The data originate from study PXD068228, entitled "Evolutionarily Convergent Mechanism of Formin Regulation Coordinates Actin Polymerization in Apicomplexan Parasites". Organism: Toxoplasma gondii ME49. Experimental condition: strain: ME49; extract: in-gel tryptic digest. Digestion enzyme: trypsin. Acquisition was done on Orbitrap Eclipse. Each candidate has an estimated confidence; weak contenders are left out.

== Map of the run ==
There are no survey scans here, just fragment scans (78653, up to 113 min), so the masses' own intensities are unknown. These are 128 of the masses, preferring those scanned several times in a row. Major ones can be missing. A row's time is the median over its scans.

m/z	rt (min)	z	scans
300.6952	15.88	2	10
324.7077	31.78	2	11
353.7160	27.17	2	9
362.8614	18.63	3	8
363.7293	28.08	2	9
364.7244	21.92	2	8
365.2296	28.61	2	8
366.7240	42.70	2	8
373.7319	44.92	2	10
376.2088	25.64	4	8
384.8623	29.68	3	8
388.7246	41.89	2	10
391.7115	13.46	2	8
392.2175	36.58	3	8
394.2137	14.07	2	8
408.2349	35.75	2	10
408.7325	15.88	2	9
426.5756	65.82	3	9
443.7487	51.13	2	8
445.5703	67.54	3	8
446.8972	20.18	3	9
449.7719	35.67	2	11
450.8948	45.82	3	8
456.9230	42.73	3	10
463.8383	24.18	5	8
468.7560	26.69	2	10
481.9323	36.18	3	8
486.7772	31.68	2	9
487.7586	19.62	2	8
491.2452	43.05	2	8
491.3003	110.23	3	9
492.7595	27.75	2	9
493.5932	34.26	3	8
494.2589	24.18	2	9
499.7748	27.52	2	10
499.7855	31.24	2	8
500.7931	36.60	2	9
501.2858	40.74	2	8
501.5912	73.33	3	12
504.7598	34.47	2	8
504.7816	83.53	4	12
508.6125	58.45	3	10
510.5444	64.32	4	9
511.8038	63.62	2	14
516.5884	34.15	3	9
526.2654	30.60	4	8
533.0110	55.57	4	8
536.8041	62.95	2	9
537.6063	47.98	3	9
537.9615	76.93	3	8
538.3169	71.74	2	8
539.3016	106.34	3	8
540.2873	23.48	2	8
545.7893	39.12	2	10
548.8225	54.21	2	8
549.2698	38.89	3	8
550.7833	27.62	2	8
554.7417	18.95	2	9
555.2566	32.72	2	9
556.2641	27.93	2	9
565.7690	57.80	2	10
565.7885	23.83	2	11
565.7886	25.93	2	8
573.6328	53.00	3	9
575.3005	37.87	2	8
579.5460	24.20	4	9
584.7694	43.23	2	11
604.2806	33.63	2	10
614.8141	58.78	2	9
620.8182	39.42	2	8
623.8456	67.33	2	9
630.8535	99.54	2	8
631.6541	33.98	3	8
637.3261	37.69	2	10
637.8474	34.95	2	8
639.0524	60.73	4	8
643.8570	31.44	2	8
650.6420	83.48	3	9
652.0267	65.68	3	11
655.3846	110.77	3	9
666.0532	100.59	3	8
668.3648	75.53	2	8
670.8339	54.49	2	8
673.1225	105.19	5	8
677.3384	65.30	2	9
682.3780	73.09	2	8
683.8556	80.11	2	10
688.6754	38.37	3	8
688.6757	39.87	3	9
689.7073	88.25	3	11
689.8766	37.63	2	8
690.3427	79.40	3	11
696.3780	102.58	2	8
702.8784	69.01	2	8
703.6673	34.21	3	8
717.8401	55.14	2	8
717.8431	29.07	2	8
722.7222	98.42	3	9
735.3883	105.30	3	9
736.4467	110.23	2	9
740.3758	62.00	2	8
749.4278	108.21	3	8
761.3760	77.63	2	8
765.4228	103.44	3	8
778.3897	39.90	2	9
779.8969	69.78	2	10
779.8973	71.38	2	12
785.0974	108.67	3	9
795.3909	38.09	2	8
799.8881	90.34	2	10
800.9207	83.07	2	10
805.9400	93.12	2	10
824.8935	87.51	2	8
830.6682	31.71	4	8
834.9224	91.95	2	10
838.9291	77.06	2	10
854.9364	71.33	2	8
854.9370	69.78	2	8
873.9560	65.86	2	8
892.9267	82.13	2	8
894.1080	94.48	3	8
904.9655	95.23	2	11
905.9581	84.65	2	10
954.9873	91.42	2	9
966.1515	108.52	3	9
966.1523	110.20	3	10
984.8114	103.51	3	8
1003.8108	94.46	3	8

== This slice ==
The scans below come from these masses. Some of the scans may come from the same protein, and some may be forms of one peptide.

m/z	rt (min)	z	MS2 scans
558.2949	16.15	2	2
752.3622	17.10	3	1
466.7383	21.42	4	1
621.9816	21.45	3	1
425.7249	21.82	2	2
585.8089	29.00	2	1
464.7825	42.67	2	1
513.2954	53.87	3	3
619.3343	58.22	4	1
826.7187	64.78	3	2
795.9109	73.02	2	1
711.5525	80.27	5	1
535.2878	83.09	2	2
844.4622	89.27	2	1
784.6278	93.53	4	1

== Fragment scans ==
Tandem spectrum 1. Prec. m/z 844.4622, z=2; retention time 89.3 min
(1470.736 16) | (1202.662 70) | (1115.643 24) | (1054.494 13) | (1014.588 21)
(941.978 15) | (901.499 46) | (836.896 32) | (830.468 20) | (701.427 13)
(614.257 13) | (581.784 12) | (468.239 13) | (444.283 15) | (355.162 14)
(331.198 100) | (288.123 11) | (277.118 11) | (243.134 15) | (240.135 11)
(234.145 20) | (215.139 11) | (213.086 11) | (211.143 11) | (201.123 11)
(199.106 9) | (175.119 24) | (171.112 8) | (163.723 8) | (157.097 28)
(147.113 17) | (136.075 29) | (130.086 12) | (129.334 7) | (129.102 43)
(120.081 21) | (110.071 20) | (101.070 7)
Proposed sequence: GVESLSTLAESVALPSK (confident, 99%)
From: Uncharacterized protein (TGME49_320160, S8GSI0)
Identified fragments:
129.102,a2
130.086,y1-NH3
147.113,y1
157.097,b2
171.112,int VA
201.123,int SL
211.143,int LP
215.139,int TL
234.145,y2
331.198,y3
355.162,b4-H2O
444.283,y4
468.239,b5-H2O
701.427,y7
830.468,y8
901.499,y9
1014.588,y10
1115.643,y11
1202.662,y12

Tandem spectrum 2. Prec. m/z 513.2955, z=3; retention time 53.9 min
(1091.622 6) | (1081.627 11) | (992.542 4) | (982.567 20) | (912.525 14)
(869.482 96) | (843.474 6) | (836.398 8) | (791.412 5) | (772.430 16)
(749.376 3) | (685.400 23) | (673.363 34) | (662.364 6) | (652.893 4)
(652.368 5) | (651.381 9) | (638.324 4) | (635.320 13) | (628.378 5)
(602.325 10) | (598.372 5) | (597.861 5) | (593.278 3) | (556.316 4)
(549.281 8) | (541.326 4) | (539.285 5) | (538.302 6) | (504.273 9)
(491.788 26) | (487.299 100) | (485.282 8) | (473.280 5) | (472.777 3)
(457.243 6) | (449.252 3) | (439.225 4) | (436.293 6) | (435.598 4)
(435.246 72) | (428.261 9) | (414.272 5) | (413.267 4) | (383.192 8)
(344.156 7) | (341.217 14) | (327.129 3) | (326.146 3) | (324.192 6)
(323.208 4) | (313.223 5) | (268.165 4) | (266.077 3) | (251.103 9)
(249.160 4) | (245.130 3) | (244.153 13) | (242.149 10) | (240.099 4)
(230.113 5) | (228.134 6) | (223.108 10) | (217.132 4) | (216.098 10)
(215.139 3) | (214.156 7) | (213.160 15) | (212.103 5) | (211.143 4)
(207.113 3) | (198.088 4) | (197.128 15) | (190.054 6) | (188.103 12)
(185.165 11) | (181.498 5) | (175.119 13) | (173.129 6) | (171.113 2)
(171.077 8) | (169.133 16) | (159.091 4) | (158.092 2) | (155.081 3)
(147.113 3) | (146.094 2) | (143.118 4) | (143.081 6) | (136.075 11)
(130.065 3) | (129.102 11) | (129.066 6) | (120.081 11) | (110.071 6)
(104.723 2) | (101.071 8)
Proposed sequence: NTQLVLPVADPSKR (confident, 99%)
From: Uncharacterized protein (TGRH88_067170, A0A7J6K215)
Identified fragments:
101.071,immonium Q
143.118,int VA-CO
158.092,y1-NH3
169.133,int PV-CO
171.113,int VA
175.119,y1
185.165,int LV-CO
188.103,a2
197.128,int PV
198.088,b2-H2O
211.143,int LP
212.103,int TQ-H2O
213.160,int LV
214.156,int QL-CO
216.098,b2
230.113,int TQ
242.149,int QL
244.153,y4²⁺
268.165,int PVA
326.146,b3-H2O
327.129,b3-NH3
341.217,int QLV
344.156,b3
383.192,int PVAD
435.246,y8²⁺
439.225,b4-H2O
457.243,b4
487.299,y4
491.788,y9²⁺
538.302,b5-H2O
539.285,b5-NH3
541.326,y10²⁺
597.861,y11²⁺
602.325,y5
651.381,b6-H2O
652.368,b6-NH3
652.893,y12-H2O²⁺
673.363,y6
772.430,y7
869.482,y8
982.567,y9
1081.627,y10

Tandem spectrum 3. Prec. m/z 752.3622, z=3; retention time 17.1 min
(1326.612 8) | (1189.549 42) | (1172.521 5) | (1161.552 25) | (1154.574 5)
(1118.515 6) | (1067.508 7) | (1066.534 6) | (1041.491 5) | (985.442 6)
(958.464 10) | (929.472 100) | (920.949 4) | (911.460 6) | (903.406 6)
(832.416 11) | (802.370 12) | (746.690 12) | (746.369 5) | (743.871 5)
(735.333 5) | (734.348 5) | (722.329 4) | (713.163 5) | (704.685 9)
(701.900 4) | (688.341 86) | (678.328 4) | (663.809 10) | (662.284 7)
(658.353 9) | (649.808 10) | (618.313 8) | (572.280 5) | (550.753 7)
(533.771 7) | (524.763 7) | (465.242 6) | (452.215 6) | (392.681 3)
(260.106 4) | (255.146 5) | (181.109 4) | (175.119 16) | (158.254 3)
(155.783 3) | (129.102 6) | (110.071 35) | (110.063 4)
Proposed sequence: RATNETETQSAHPSSPLASDR (fairly confident, 90%)
From: Uncharacterized protein (TGME49_320160, S8GSI0)
Identified fragments:
110.071,immonium H
175.119,y1
392.681,b7-H2O²⁺
452.215,b8²⁺
465.242,y9²⁺
524.763,y10-H2O²⁺
533.771,y10²⁺
550.753,b10-H2O²⁺
572.280,b5
658.353,y6
663.809,b12²⁺
746.369,precursor-H2O³⁺
746.690,precursor-NH3³⁺
802.370,b7
832.416,y8
911.460,y9-H2O
929.472,y9
1041.491,y20-NH3²⁺
1066.534,y10
1118.515,b10
1161.552,a11
1172.521,b11-NH3
1189.549,b11
1326.612,b12

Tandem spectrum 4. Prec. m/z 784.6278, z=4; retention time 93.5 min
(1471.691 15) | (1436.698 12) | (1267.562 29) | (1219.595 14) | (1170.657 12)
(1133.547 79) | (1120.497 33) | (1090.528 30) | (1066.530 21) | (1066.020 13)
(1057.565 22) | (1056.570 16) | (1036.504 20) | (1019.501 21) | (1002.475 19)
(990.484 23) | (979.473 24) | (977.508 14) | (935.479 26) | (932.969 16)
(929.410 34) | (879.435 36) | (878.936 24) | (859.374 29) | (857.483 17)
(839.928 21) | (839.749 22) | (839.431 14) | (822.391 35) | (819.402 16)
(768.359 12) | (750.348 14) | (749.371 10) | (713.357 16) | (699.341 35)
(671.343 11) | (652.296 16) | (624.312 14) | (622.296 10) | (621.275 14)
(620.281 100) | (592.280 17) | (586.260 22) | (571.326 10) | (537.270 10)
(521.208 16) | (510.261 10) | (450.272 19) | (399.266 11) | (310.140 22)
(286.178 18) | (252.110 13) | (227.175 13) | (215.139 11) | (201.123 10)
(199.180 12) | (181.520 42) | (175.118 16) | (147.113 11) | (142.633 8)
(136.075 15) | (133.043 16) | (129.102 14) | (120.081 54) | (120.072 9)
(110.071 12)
Proposed sequence: NHGPDVPPDVQDSVLEAFQASLDDEKNKA (fairly confident, 90%)
From: Uncharacterized protein (TGRH88_067170, A0A7J6K215)
Identified fragments:
110.071,immonium H
120.081,immonium F
201.123,y2-NH3
252.110,b2
310.140,int PPD
510.261,y9²⁺
521.208,b5
537.270,int PPDVQ
571.326,y5-H2O
592.280,a6
620.281,b6
652.296,int PPDVQD
839.928,y15²⁺
929.410,b9
932.969,y17²⁺
990.484,y18²⁺
1002.475,y9-NH3
1019.501,y9
1090.528,y10
1436.698,y13

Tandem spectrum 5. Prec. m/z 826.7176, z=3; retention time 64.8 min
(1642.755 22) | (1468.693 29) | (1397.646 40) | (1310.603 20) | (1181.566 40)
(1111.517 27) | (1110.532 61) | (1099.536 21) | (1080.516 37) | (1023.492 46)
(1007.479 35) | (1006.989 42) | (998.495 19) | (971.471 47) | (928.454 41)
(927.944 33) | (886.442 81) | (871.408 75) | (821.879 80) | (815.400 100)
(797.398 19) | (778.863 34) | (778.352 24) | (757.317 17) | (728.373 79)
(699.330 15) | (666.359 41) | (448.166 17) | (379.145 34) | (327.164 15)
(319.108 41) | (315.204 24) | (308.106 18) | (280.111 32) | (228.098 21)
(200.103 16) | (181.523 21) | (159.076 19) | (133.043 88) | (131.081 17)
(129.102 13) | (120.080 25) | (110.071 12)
Proposed sequence: SAC[+57.0215]FASIVSSASEASHASPSASGGPR (confident, 99%)
From: Uncharacterized protein (TGME49_320160, S8GSI0)
Identified fragments:
110.071,immonium H
120.080,immonium F
131.081,a2
133.043,immonium C(cam)
159.076,b2
280.111,int C[+57.0215]F-CO
308.106,int C[+57.0215]F
319.108,b3
379.145,int AC[+57.0215]F
448.166,b4-H2O
699.330,y15²⁺
728.373,y8
778.352,y17²⁺
797.398,y9-H2O
815.400,y9
821.879,y18²⁺
871.408,y19²⁺
886.442,y10
927.944,y20²⁺
928.454,y20²⁺ M+1
971.471,y21²⁺
1006.989,y22²⁺
1023.492,y11
1080.516,y23²⁺
1110.532,y12
1181.566,y13
1310.603,y14
1397.646,y15
1468.693,y16
1642.755,y18

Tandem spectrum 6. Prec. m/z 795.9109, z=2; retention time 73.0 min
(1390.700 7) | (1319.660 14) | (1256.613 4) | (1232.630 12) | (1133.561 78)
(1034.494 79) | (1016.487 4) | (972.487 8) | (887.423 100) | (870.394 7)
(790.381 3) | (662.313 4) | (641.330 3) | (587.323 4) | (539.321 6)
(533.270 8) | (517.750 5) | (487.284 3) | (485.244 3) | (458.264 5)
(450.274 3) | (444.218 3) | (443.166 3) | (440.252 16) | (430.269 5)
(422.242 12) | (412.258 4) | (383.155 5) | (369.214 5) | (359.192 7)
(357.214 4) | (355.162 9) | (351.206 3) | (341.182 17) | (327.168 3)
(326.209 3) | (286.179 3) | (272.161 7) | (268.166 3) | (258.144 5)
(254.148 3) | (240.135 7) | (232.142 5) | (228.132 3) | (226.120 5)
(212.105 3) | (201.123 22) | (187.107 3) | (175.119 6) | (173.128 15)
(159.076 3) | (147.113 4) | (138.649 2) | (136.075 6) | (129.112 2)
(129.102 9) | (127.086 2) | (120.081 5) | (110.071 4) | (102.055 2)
Proposed sequence: SLASVVFPQEATEGR (confident, 99%)
From: Uncharacterized protein (TGME49_320160, S8GSI0)
Identified fragments:
102.055,immonium E
120.081,immonium F
159.076,int AS
173.128,a2
175.119,y1
187.107,int SV
201.123,b2
226.120,int PQ
232.142,y2
240.135,int ASV-H2O
254.148,b3-H2O
258.144,int ASV
268.166,int SVV-H2O
272.161,b3
286.179,int SVV
341.182,b4-H2O
355.162,int PQE
357.214,int ASVV
359.192,b4
430.269,a5
440.252,b5-H2O
444.218,y8²⁺
458.264,b5
517.750,y9²⁺
533.270,y5
539.321,b6-H2O
662.313,y6
870.394,y8-NH3
887.423,y8
1016.487,y9-H2O
1034.494,y9
1133.561,y10
1232.630,y11
1319.660,y12
1390.700,y13

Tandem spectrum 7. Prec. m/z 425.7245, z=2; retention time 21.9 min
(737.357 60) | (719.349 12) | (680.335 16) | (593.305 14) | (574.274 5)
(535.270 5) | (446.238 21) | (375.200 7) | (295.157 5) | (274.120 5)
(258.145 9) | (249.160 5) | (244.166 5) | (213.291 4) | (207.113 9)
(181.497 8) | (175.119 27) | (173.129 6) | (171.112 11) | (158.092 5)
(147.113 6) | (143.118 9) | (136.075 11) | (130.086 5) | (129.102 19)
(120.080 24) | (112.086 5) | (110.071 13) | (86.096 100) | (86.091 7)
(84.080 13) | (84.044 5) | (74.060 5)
Proposed sequence: IGSFAAER (confident, 99%)
From: Uncharacterized protein (TGME49_320160, S8GSI0)
Identified fragments:
84.044,immonium E-H2O
86.096,immonium L/I
112.086,immonium R-NH3
120.080,immonium F
143.118,a2
158.092,y1-NH3
171.112,b2
175.119,y1
258.145,b3
375.200,y3
446.238,y4
593.305,y5
680.335,y6
719.349,y7-H2O
737.357,y7

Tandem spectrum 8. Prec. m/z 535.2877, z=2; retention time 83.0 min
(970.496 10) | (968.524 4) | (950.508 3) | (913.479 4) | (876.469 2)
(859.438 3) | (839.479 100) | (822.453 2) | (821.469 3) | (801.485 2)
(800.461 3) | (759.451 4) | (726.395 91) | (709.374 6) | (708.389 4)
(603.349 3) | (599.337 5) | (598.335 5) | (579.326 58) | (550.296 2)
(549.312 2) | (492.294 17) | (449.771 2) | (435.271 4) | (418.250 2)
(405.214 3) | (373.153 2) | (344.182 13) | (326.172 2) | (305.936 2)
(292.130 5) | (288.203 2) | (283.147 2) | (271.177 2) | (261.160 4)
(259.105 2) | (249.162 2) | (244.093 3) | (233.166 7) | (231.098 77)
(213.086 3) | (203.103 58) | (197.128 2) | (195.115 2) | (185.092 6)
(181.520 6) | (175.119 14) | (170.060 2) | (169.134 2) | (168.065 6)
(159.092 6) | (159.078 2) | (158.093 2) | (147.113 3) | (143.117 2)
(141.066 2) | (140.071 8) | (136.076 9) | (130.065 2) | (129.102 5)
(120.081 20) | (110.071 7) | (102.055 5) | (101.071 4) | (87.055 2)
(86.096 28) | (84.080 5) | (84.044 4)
Proposed sequence: TELFSGFLR (confident, 99%)
From: Uncharacterized protein (TGME49_320160, S8GSI0)
Identified fragments:
84.044,immonium E-H2O
86.096,immonium L/I
102.055,immonium E
120.081,immonium F
158.093,y1-NH3
175.119,y1
203.103,a2
213.086,b2-H2O
231.098,b2
233.166,int LF-CO
261.160,int LF
271.177,y2-NH3
288.203,y2
292.130,int FSG
326.172,b3-H2O
344.182,b3
405.214,int LFSG
418.250,y3-NH3
435.271,y3
492.294,y4
579.326,y5
708.389,y6-H2O
709.374,y6-NH3
726.395,y6
821.469,y7-H2O
822.453,y7-NH3
839.479,y7
950.508,y8-H2O
968.524,y8

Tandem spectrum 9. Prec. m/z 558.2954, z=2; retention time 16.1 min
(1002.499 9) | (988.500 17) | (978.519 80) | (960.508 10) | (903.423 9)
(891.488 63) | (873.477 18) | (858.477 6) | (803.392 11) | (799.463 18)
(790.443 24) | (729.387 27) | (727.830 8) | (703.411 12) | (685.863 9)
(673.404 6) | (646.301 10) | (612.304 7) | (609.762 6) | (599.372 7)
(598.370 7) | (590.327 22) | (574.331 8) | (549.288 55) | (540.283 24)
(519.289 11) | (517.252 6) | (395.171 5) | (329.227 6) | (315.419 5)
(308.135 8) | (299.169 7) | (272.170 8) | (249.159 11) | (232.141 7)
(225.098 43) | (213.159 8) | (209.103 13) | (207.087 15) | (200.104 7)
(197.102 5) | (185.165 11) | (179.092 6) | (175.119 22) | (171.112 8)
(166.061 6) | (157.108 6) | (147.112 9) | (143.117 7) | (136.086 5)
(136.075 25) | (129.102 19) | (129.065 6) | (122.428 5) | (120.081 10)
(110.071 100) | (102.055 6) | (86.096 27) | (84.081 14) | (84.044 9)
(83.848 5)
Proposed sequence: HSTSIASAVSR (confident, 99%)
From: Uncharacterized protein (TGME49_320160, S8GSI0)
Identified fragments:
86.096,immonium L/I
110.071,immonium H
143.117,int AV-CO
157.108,y1-H2O
171.112,int AV
175.119,y1
197.102,a2
207.087,b2-H2O
225.098,b2
308.135,b3-H2O
395.171,b4-H2O
519.289,y5
549.288,precursor-H2O²⁺
590.327,y6
703.411,y7
790.443,y8
873.477,y9-H2O
891.488,y9
960.508,y10-H2O
978.519,y10

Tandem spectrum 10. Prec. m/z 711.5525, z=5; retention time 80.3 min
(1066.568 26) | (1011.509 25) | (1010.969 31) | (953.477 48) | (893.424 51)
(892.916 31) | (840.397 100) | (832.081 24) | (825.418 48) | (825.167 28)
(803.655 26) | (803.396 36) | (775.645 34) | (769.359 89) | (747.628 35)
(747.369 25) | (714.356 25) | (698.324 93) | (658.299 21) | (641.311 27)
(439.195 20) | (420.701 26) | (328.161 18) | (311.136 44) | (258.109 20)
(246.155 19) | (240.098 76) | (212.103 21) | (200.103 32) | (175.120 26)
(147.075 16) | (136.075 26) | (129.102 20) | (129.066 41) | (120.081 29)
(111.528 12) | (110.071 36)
Proposed sequence: EQAQLNQHLTELQHVGEEASSSALLAAGHEEAR (fairly confident, 90%)
From: Uncharacterized protein (TGME49_320160, S8GSI0)
Identified fragments:
110.071,immonium H
129.066,int AG
175.120,y1
200.103,int QA
240.098,b2-H2O
246.155,y2
258.109,b2
311.136,b3-H2O
328.161,int QAQ
420.701,y8²⁺
439.195,b4-H2O
641.311,y5
698.324,y6
769.359,y7
840.397,y8
892.916,y18²⁺
893.424,y18²⁺ M+1
953.477,y9
1010.969,y20²⁺
1066.568,y10

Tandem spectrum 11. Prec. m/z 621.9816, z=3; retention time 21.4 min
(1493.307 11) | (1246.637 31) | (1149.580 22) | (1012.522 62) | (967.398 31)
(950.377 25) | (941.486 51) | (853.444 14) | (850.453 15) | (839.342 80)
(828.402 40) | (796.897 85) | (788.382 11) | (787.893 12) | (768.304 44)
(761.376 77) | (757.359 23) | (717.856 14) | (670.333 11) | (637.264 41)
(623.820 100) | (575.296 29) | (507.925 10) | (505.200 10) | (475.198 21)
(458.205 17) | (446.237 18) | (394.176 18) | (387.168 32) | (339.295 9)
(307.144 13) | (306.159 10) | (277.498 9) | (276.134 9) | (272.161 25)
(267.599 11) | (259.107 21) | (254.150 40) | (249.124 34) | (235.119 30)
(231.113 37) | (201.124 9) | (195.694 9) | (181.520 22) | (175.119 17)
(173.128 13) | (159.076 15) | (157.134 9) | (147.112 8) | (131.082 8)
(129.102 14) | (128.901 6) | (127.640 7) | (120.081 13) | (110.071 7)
Proposed sequence: ASLASSTPHALASSHSPSR (confident, 99%)
From: Uncharacterized protein (TGME49_320160, S8GSI0)
Identified fragments:
110.071,immonium H
131.082,a2
159.076,b2
173.128,int SL-CO
175.119,y1
201.124,int SL
235.119,int PH
254.150,b3-H2O
272.161,b3
306.159,int PHA
446.237,y4
575.296,y11²⁺
623.820,y12²⁺
670.333,y6
717.856,y14²⁺
757.359,y7
761.376,y15²⁺
787.893,y16-H2O²⁺
788.382,y16-NH3²⁺
796.897,y16²⁺
828.402,y8
853.444,y17²⁺
941.486,y9
1012.522,y10
1149.580,y11
1246.637,y12
Probable co-eluting peptide: EFQAMNESC[+57.0215]K (2+, m/z 622.26): y1 147.112, y2 307.144, y3 394.176, y5 637.264, y6 768.304, y7 839.342, y8 967.398

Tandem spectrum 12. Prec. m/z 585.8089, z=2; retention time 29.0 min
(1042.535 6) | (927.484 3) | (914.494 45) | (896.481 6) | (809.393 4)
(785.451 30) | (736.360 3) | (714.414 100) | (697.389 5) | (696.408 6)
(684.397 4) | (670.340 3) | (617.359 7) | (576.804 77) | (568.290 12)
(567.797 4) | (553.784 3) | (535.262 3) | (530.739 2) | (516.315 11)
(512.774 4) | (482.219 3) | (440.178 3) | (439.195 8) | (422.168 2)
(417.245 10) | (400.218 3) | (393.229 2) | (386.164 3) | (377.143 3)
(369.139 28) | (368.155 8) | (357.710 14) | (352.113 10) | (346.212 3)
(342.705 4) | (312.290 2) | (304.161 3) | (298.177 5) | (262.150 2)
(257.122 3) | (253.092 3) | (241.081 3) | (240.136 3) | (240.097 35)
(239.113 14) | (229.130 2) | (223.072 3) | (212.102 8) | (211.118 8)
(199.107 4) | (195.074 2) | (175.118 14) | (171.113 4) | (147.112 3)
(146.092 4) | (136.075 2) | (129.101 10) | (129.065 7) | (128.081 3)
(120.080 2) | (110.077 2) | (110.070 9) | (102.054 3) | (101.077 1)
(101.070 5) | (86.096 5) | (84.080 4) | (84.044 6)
Proposed sequence: QQEAPTVLER (confident, 99%)
From: Uncharacterized protein (TGME49_320160, S8GSI0)
Identified fragments:
84.044,immonium E-H2O
86.096,immonium L/I
101.070,a1
102.054,immonium E
171.113,int PT-CO
175.118,y1
199.107,int PT
229.130,a2
239.113,b2-H2O
240.097,b2-NH3
257.122,b2
298.177,int PTV
304.161,y2
357.710,y6²⁺
368.155,b3-H2O
369.139,b3-NH3
386.164,b3
393.229,y7²⁺
400.218,y3-NH3
417.245,y3
439.195,b4-H2O
440.178,b4-NH3
512.774,y9-H2O²⁺
516.315,y4
576.804,precursor-H2O²⁺
617.359,y5
696.408,y6-H2O
697.389,y6-NH3
714.414,y6
736.360,b7-H2O
785.451,y7
896.481,y8-H2O
914.494,y8
1042.535,y9

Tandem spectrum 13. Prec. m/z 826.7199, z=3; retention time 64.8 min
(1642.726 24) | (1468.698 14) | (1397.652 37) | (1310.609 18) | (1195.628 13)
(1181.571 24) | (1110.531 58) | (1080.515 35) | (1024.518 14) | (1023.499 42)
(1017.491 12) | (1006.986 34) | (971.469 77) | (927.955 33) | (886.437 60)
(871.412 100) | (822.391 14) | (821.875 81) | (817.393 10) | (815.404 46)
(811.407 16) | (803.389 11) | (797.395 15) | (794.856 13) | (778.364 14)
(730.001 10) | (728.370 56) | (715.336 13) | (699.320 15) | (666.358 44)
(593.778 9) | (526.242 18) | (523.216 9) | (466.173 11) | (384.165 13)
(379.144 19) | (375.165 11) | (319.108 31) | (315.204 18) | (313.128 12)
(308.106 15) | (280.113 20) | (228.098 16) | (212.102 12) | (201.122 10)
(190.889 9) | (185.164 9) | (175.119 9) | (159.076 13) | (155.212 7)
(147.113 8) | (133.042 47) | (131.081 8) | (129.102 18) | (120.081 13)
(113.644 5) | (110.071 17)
Same precursor as scan 5 and at about the same time. The peaks in common include that scan's y17²⁺, y18, y18²⁺, y19²⁺, y20²⁺, y21²⁺, y22²⁺ and y23²⁺.
Proposed sequence: SAC[+57.0215]FASIVSSASEASHASPSASGGPR (confident, 99%)
From: Uncharacterized protein (TGME49_320160, S8GSI0)
Identified fragments:
110.071,immonium H
120.081,immonium F
131.081,a2
133.042,immonium C(cam)
159.076,b2
175.119,y1
201.122,int SI
212.102,int GGP
280.113,int C[+57.0215]F-CO
308.106,int C[+57.0215]F
319.108,b3
379.144,int AC[+57.0215]F
466.173,b4
699.320,y15²⁺
728.370,y8
778.364,y17²⁺
797.395,y9-H2O
815.404,y9
821.875,y18²⁺
871.412,y19²⁺
886.437,y10
927.955,y20²⁺
971.469,y21²⁺
1006.986,y22²⁺
1023.499,y11
1080.515,y23²⁺
1110.531,y12
1181.571,y13
1310.609,y14
1397.652,y15
1468.698,y16
1642.726,y18

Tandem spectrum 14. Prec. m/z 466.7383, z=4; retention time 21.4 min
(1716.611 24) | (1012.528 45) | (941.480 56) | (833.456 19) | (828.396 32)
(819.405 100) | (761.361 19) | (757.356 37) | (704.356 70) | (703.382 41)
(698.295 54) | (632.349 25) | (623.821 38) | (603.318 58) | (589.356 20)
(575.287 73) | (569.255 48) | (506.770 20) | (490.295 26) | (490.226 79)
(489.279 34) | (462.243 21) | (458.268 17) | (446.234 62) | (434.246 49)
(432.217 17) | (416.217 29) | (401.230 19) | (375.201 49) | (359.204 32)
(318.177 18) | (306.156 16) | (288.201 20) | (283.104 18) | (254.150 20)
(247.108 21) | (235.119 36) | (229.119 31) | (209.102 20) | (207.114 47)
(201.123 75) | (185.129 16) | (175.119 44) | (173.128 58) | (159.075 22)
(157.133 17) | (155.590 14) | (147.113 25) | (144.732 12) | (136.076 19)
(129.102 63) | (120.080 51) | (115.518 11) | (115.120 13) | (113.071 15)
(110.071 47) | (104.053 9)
Same neutral mass as scan 11, in a different charge state and at about the same time. Recurring here: that scan's y4, y7, y8, y9, y10, y11²⁺, y12²⁺ and y15²⁺.
Proposed sequence: ASLASSTPHALASSHSPSR (confident, 99%)
From: Uncharacterized protein (TGME49_320160, S8GSI0)
Identified fragments:
110.071,immonium H
159.075,b2
175.119,y1
254.150,b3-H2O
306.156,int PHA
359.204,y3
416.217,y12³⁺
446.234,y4
462.243,precursor-H2O⁴⁺
506.770,y10²⁺
575.287,y11²⁺
623.821,y12²⁺
757.356,y7
761.361,y15²⁺
828.396,y8
941.480,y9
1012.528,y10

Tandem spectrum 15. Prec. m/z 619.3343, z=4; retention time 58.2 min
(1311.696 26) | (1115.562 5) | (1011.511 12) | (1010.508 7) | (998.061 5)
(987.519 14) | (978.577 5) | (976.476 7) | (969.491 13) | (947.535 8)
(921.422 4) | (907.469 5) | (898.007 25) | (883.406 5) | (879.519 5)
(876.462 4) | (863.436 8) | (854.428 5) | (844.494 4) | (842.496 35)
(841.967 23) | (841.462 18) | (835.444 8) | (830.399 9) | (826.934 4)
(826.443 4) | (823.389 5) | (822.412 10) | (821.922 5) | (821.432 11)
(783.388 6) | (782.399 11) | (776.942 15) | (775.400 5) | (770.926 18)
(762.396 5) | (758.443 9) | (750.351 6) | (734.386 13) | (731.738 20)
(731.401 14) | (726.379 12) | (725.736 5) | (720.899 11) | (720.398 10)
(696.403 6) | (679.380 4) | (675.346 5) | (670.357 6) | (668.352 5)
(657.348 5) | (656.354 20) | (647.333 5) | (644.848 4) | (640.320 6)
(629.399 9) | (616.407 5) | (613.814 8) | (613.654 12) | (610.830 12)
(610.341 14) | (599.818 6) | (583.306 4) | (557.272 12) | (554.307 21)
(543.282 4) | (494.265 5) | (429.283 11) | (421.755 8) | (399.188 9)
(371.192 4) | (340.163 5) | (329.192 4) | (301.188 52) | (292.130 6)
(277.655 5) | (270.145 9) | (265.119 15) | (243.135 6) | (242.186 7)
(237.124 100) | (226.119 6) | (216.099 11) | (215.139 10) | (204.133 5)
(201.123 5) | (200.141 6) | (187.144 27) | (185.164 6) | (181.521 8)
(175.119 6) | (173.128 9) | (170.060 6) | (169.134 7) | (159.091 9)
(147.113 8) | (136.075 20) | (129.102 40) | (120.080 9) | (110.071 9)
Proposed sequence: TYQSTVLELKPVQGGDESIKPGK (confident, 99%)
From: Uncharacterized protein (TGRH88_067170, A0A7J6K215)
Identified fragments:
129.102,y1-H2O
136.075,immonium Y
147.113,y1
204.133,y2
237.124,a2
265.119,b2
301.188,y3
429.283,y4
494.265,y10²⁺
629.399,y6
656.354,y13²⁺
720.398,y14²⁺
720.899,y14²⁺ M+1
758.443,y7
775.400,b7-H2O
776.942,y15²⁺
841.462,y16²⁺
841.967,y16²⁺ M+1
898.007,y17²⁺
947.535,y18²⁺
969.491,y10-H2O
987.519,y10
998.061,y19²⁺
1115.562,y11
1311.696,y13

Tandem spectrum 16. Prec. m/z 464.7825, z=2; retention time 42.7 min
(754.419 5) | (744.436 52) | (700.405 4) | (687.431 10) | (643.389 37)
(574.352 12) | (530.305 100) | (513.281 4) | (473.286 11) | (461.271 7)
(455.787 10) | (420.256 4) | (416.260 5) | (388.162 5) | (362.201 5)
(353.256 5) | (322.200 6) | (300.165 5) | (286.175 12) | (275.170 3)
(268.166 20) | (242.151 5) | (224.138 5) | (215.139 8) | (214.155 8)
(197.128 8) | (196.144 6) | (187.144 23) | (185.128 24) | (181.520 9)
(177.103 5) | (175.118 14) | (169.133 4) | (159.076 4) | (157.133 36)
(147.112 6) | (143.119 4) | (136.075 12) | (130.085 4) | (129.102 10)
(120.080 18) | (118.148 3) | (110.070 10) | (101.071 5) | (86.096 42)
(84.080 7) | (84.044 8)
Proposed sequence: ALTLGGVAAR (confident, 99%)
From: Uncharacterized protein (TGME49_320160, S8GSI0)
Identified fragments:
86.096,immonium L/I
157.133,a2
175.118,y1
185.128,b2
187.144,int LT-CO
197.128,int LT-H2O
215.139,int LT
242.151,int VAA
268.166,b3-H2O
286.175,b3
300.165,y3-NH3
322.200,y7²⁺
416.260,y4
420.256,y9-H2O²⁺
473.286,y5
513.281,y6-NH3
530.305,y6
643.389,y7
744.436,y8

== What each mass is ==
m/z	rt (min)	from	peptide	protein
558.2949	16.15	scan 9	HSTSIASAVSR	Uncharacterized protein (S8GSI0)
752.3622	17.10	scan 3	RATNETETQSAHPSSPLASDR	Uncharacterized protein (S8GSI0)
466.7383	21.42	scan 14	ASLASSTPHALASSHSPSR	Uncharacterized protein (S8GSI0)
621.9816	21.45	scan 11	ASLASSTPHALASSHSPSR	Uncharacterized protein (S8GSI0)
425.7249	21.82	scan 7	IGSFAAER	Uncharacterized protein (S8GSI0)
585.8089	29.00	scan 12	QQEAPTVLER	Uncharacterized protein (S8GSI0)
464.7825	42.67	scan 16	ALTLGGVAAR	Uncharacterized protein (S8GSI0)
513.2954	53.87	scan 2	NTQLVLPVADPSKR	Uncharacterized protein (A0A7J6K215)
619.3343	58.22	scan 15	TYQSTVLELKPVQGGDESIKPGK	Uncharacterized protein (A0A7J6K215)
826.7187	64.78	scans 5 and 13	SAC[+57.0215]FASIVSSASEASHASPSASGGPR	Uncharacterized protein (S8GSI0)
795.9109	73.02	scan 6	SLASVVFPQEATEGR	Uncharacterized protein (S8GSI0)
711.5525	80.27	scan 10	EQAQLNQHLTELQHVGEEASSSALLAAGHEEAR	Uncharacterized protein (S8GSI0)
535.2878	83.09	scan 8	TELFSGFLR	Uncharacterized protein (S8GSI0)
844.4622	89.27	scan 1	GVESLSTLAESVALPSK	Uncharacterized protein (S8GSI0)
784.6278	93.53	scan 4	NHGPDVPPDVQDSVLEAFQASLDDEKNKA	Uncharacterized protein (A0A7J6K215)

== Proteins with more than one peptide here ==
- Scans 1, 3, 5, 6, 7, 8, 9, 10, 11, 12, 13, 14 and 16: 11 peptides of Uncharacterized protein (TGME49_320160, S8GSI0). These scans cover residues 18-27, 208-233, 249-258, 519-529, 573-593, 627-645, 950-975, 1041-1073, 1099-1113 and 1116-1123 of its 1862 residues.
- Scans 2, 4 and 15: 3 peptides of Uncharacterized protein (TGRH88_067170, A0A7J6K215). These scans cover residues 108-121, 162-184 and 195-223 of its 223 residues.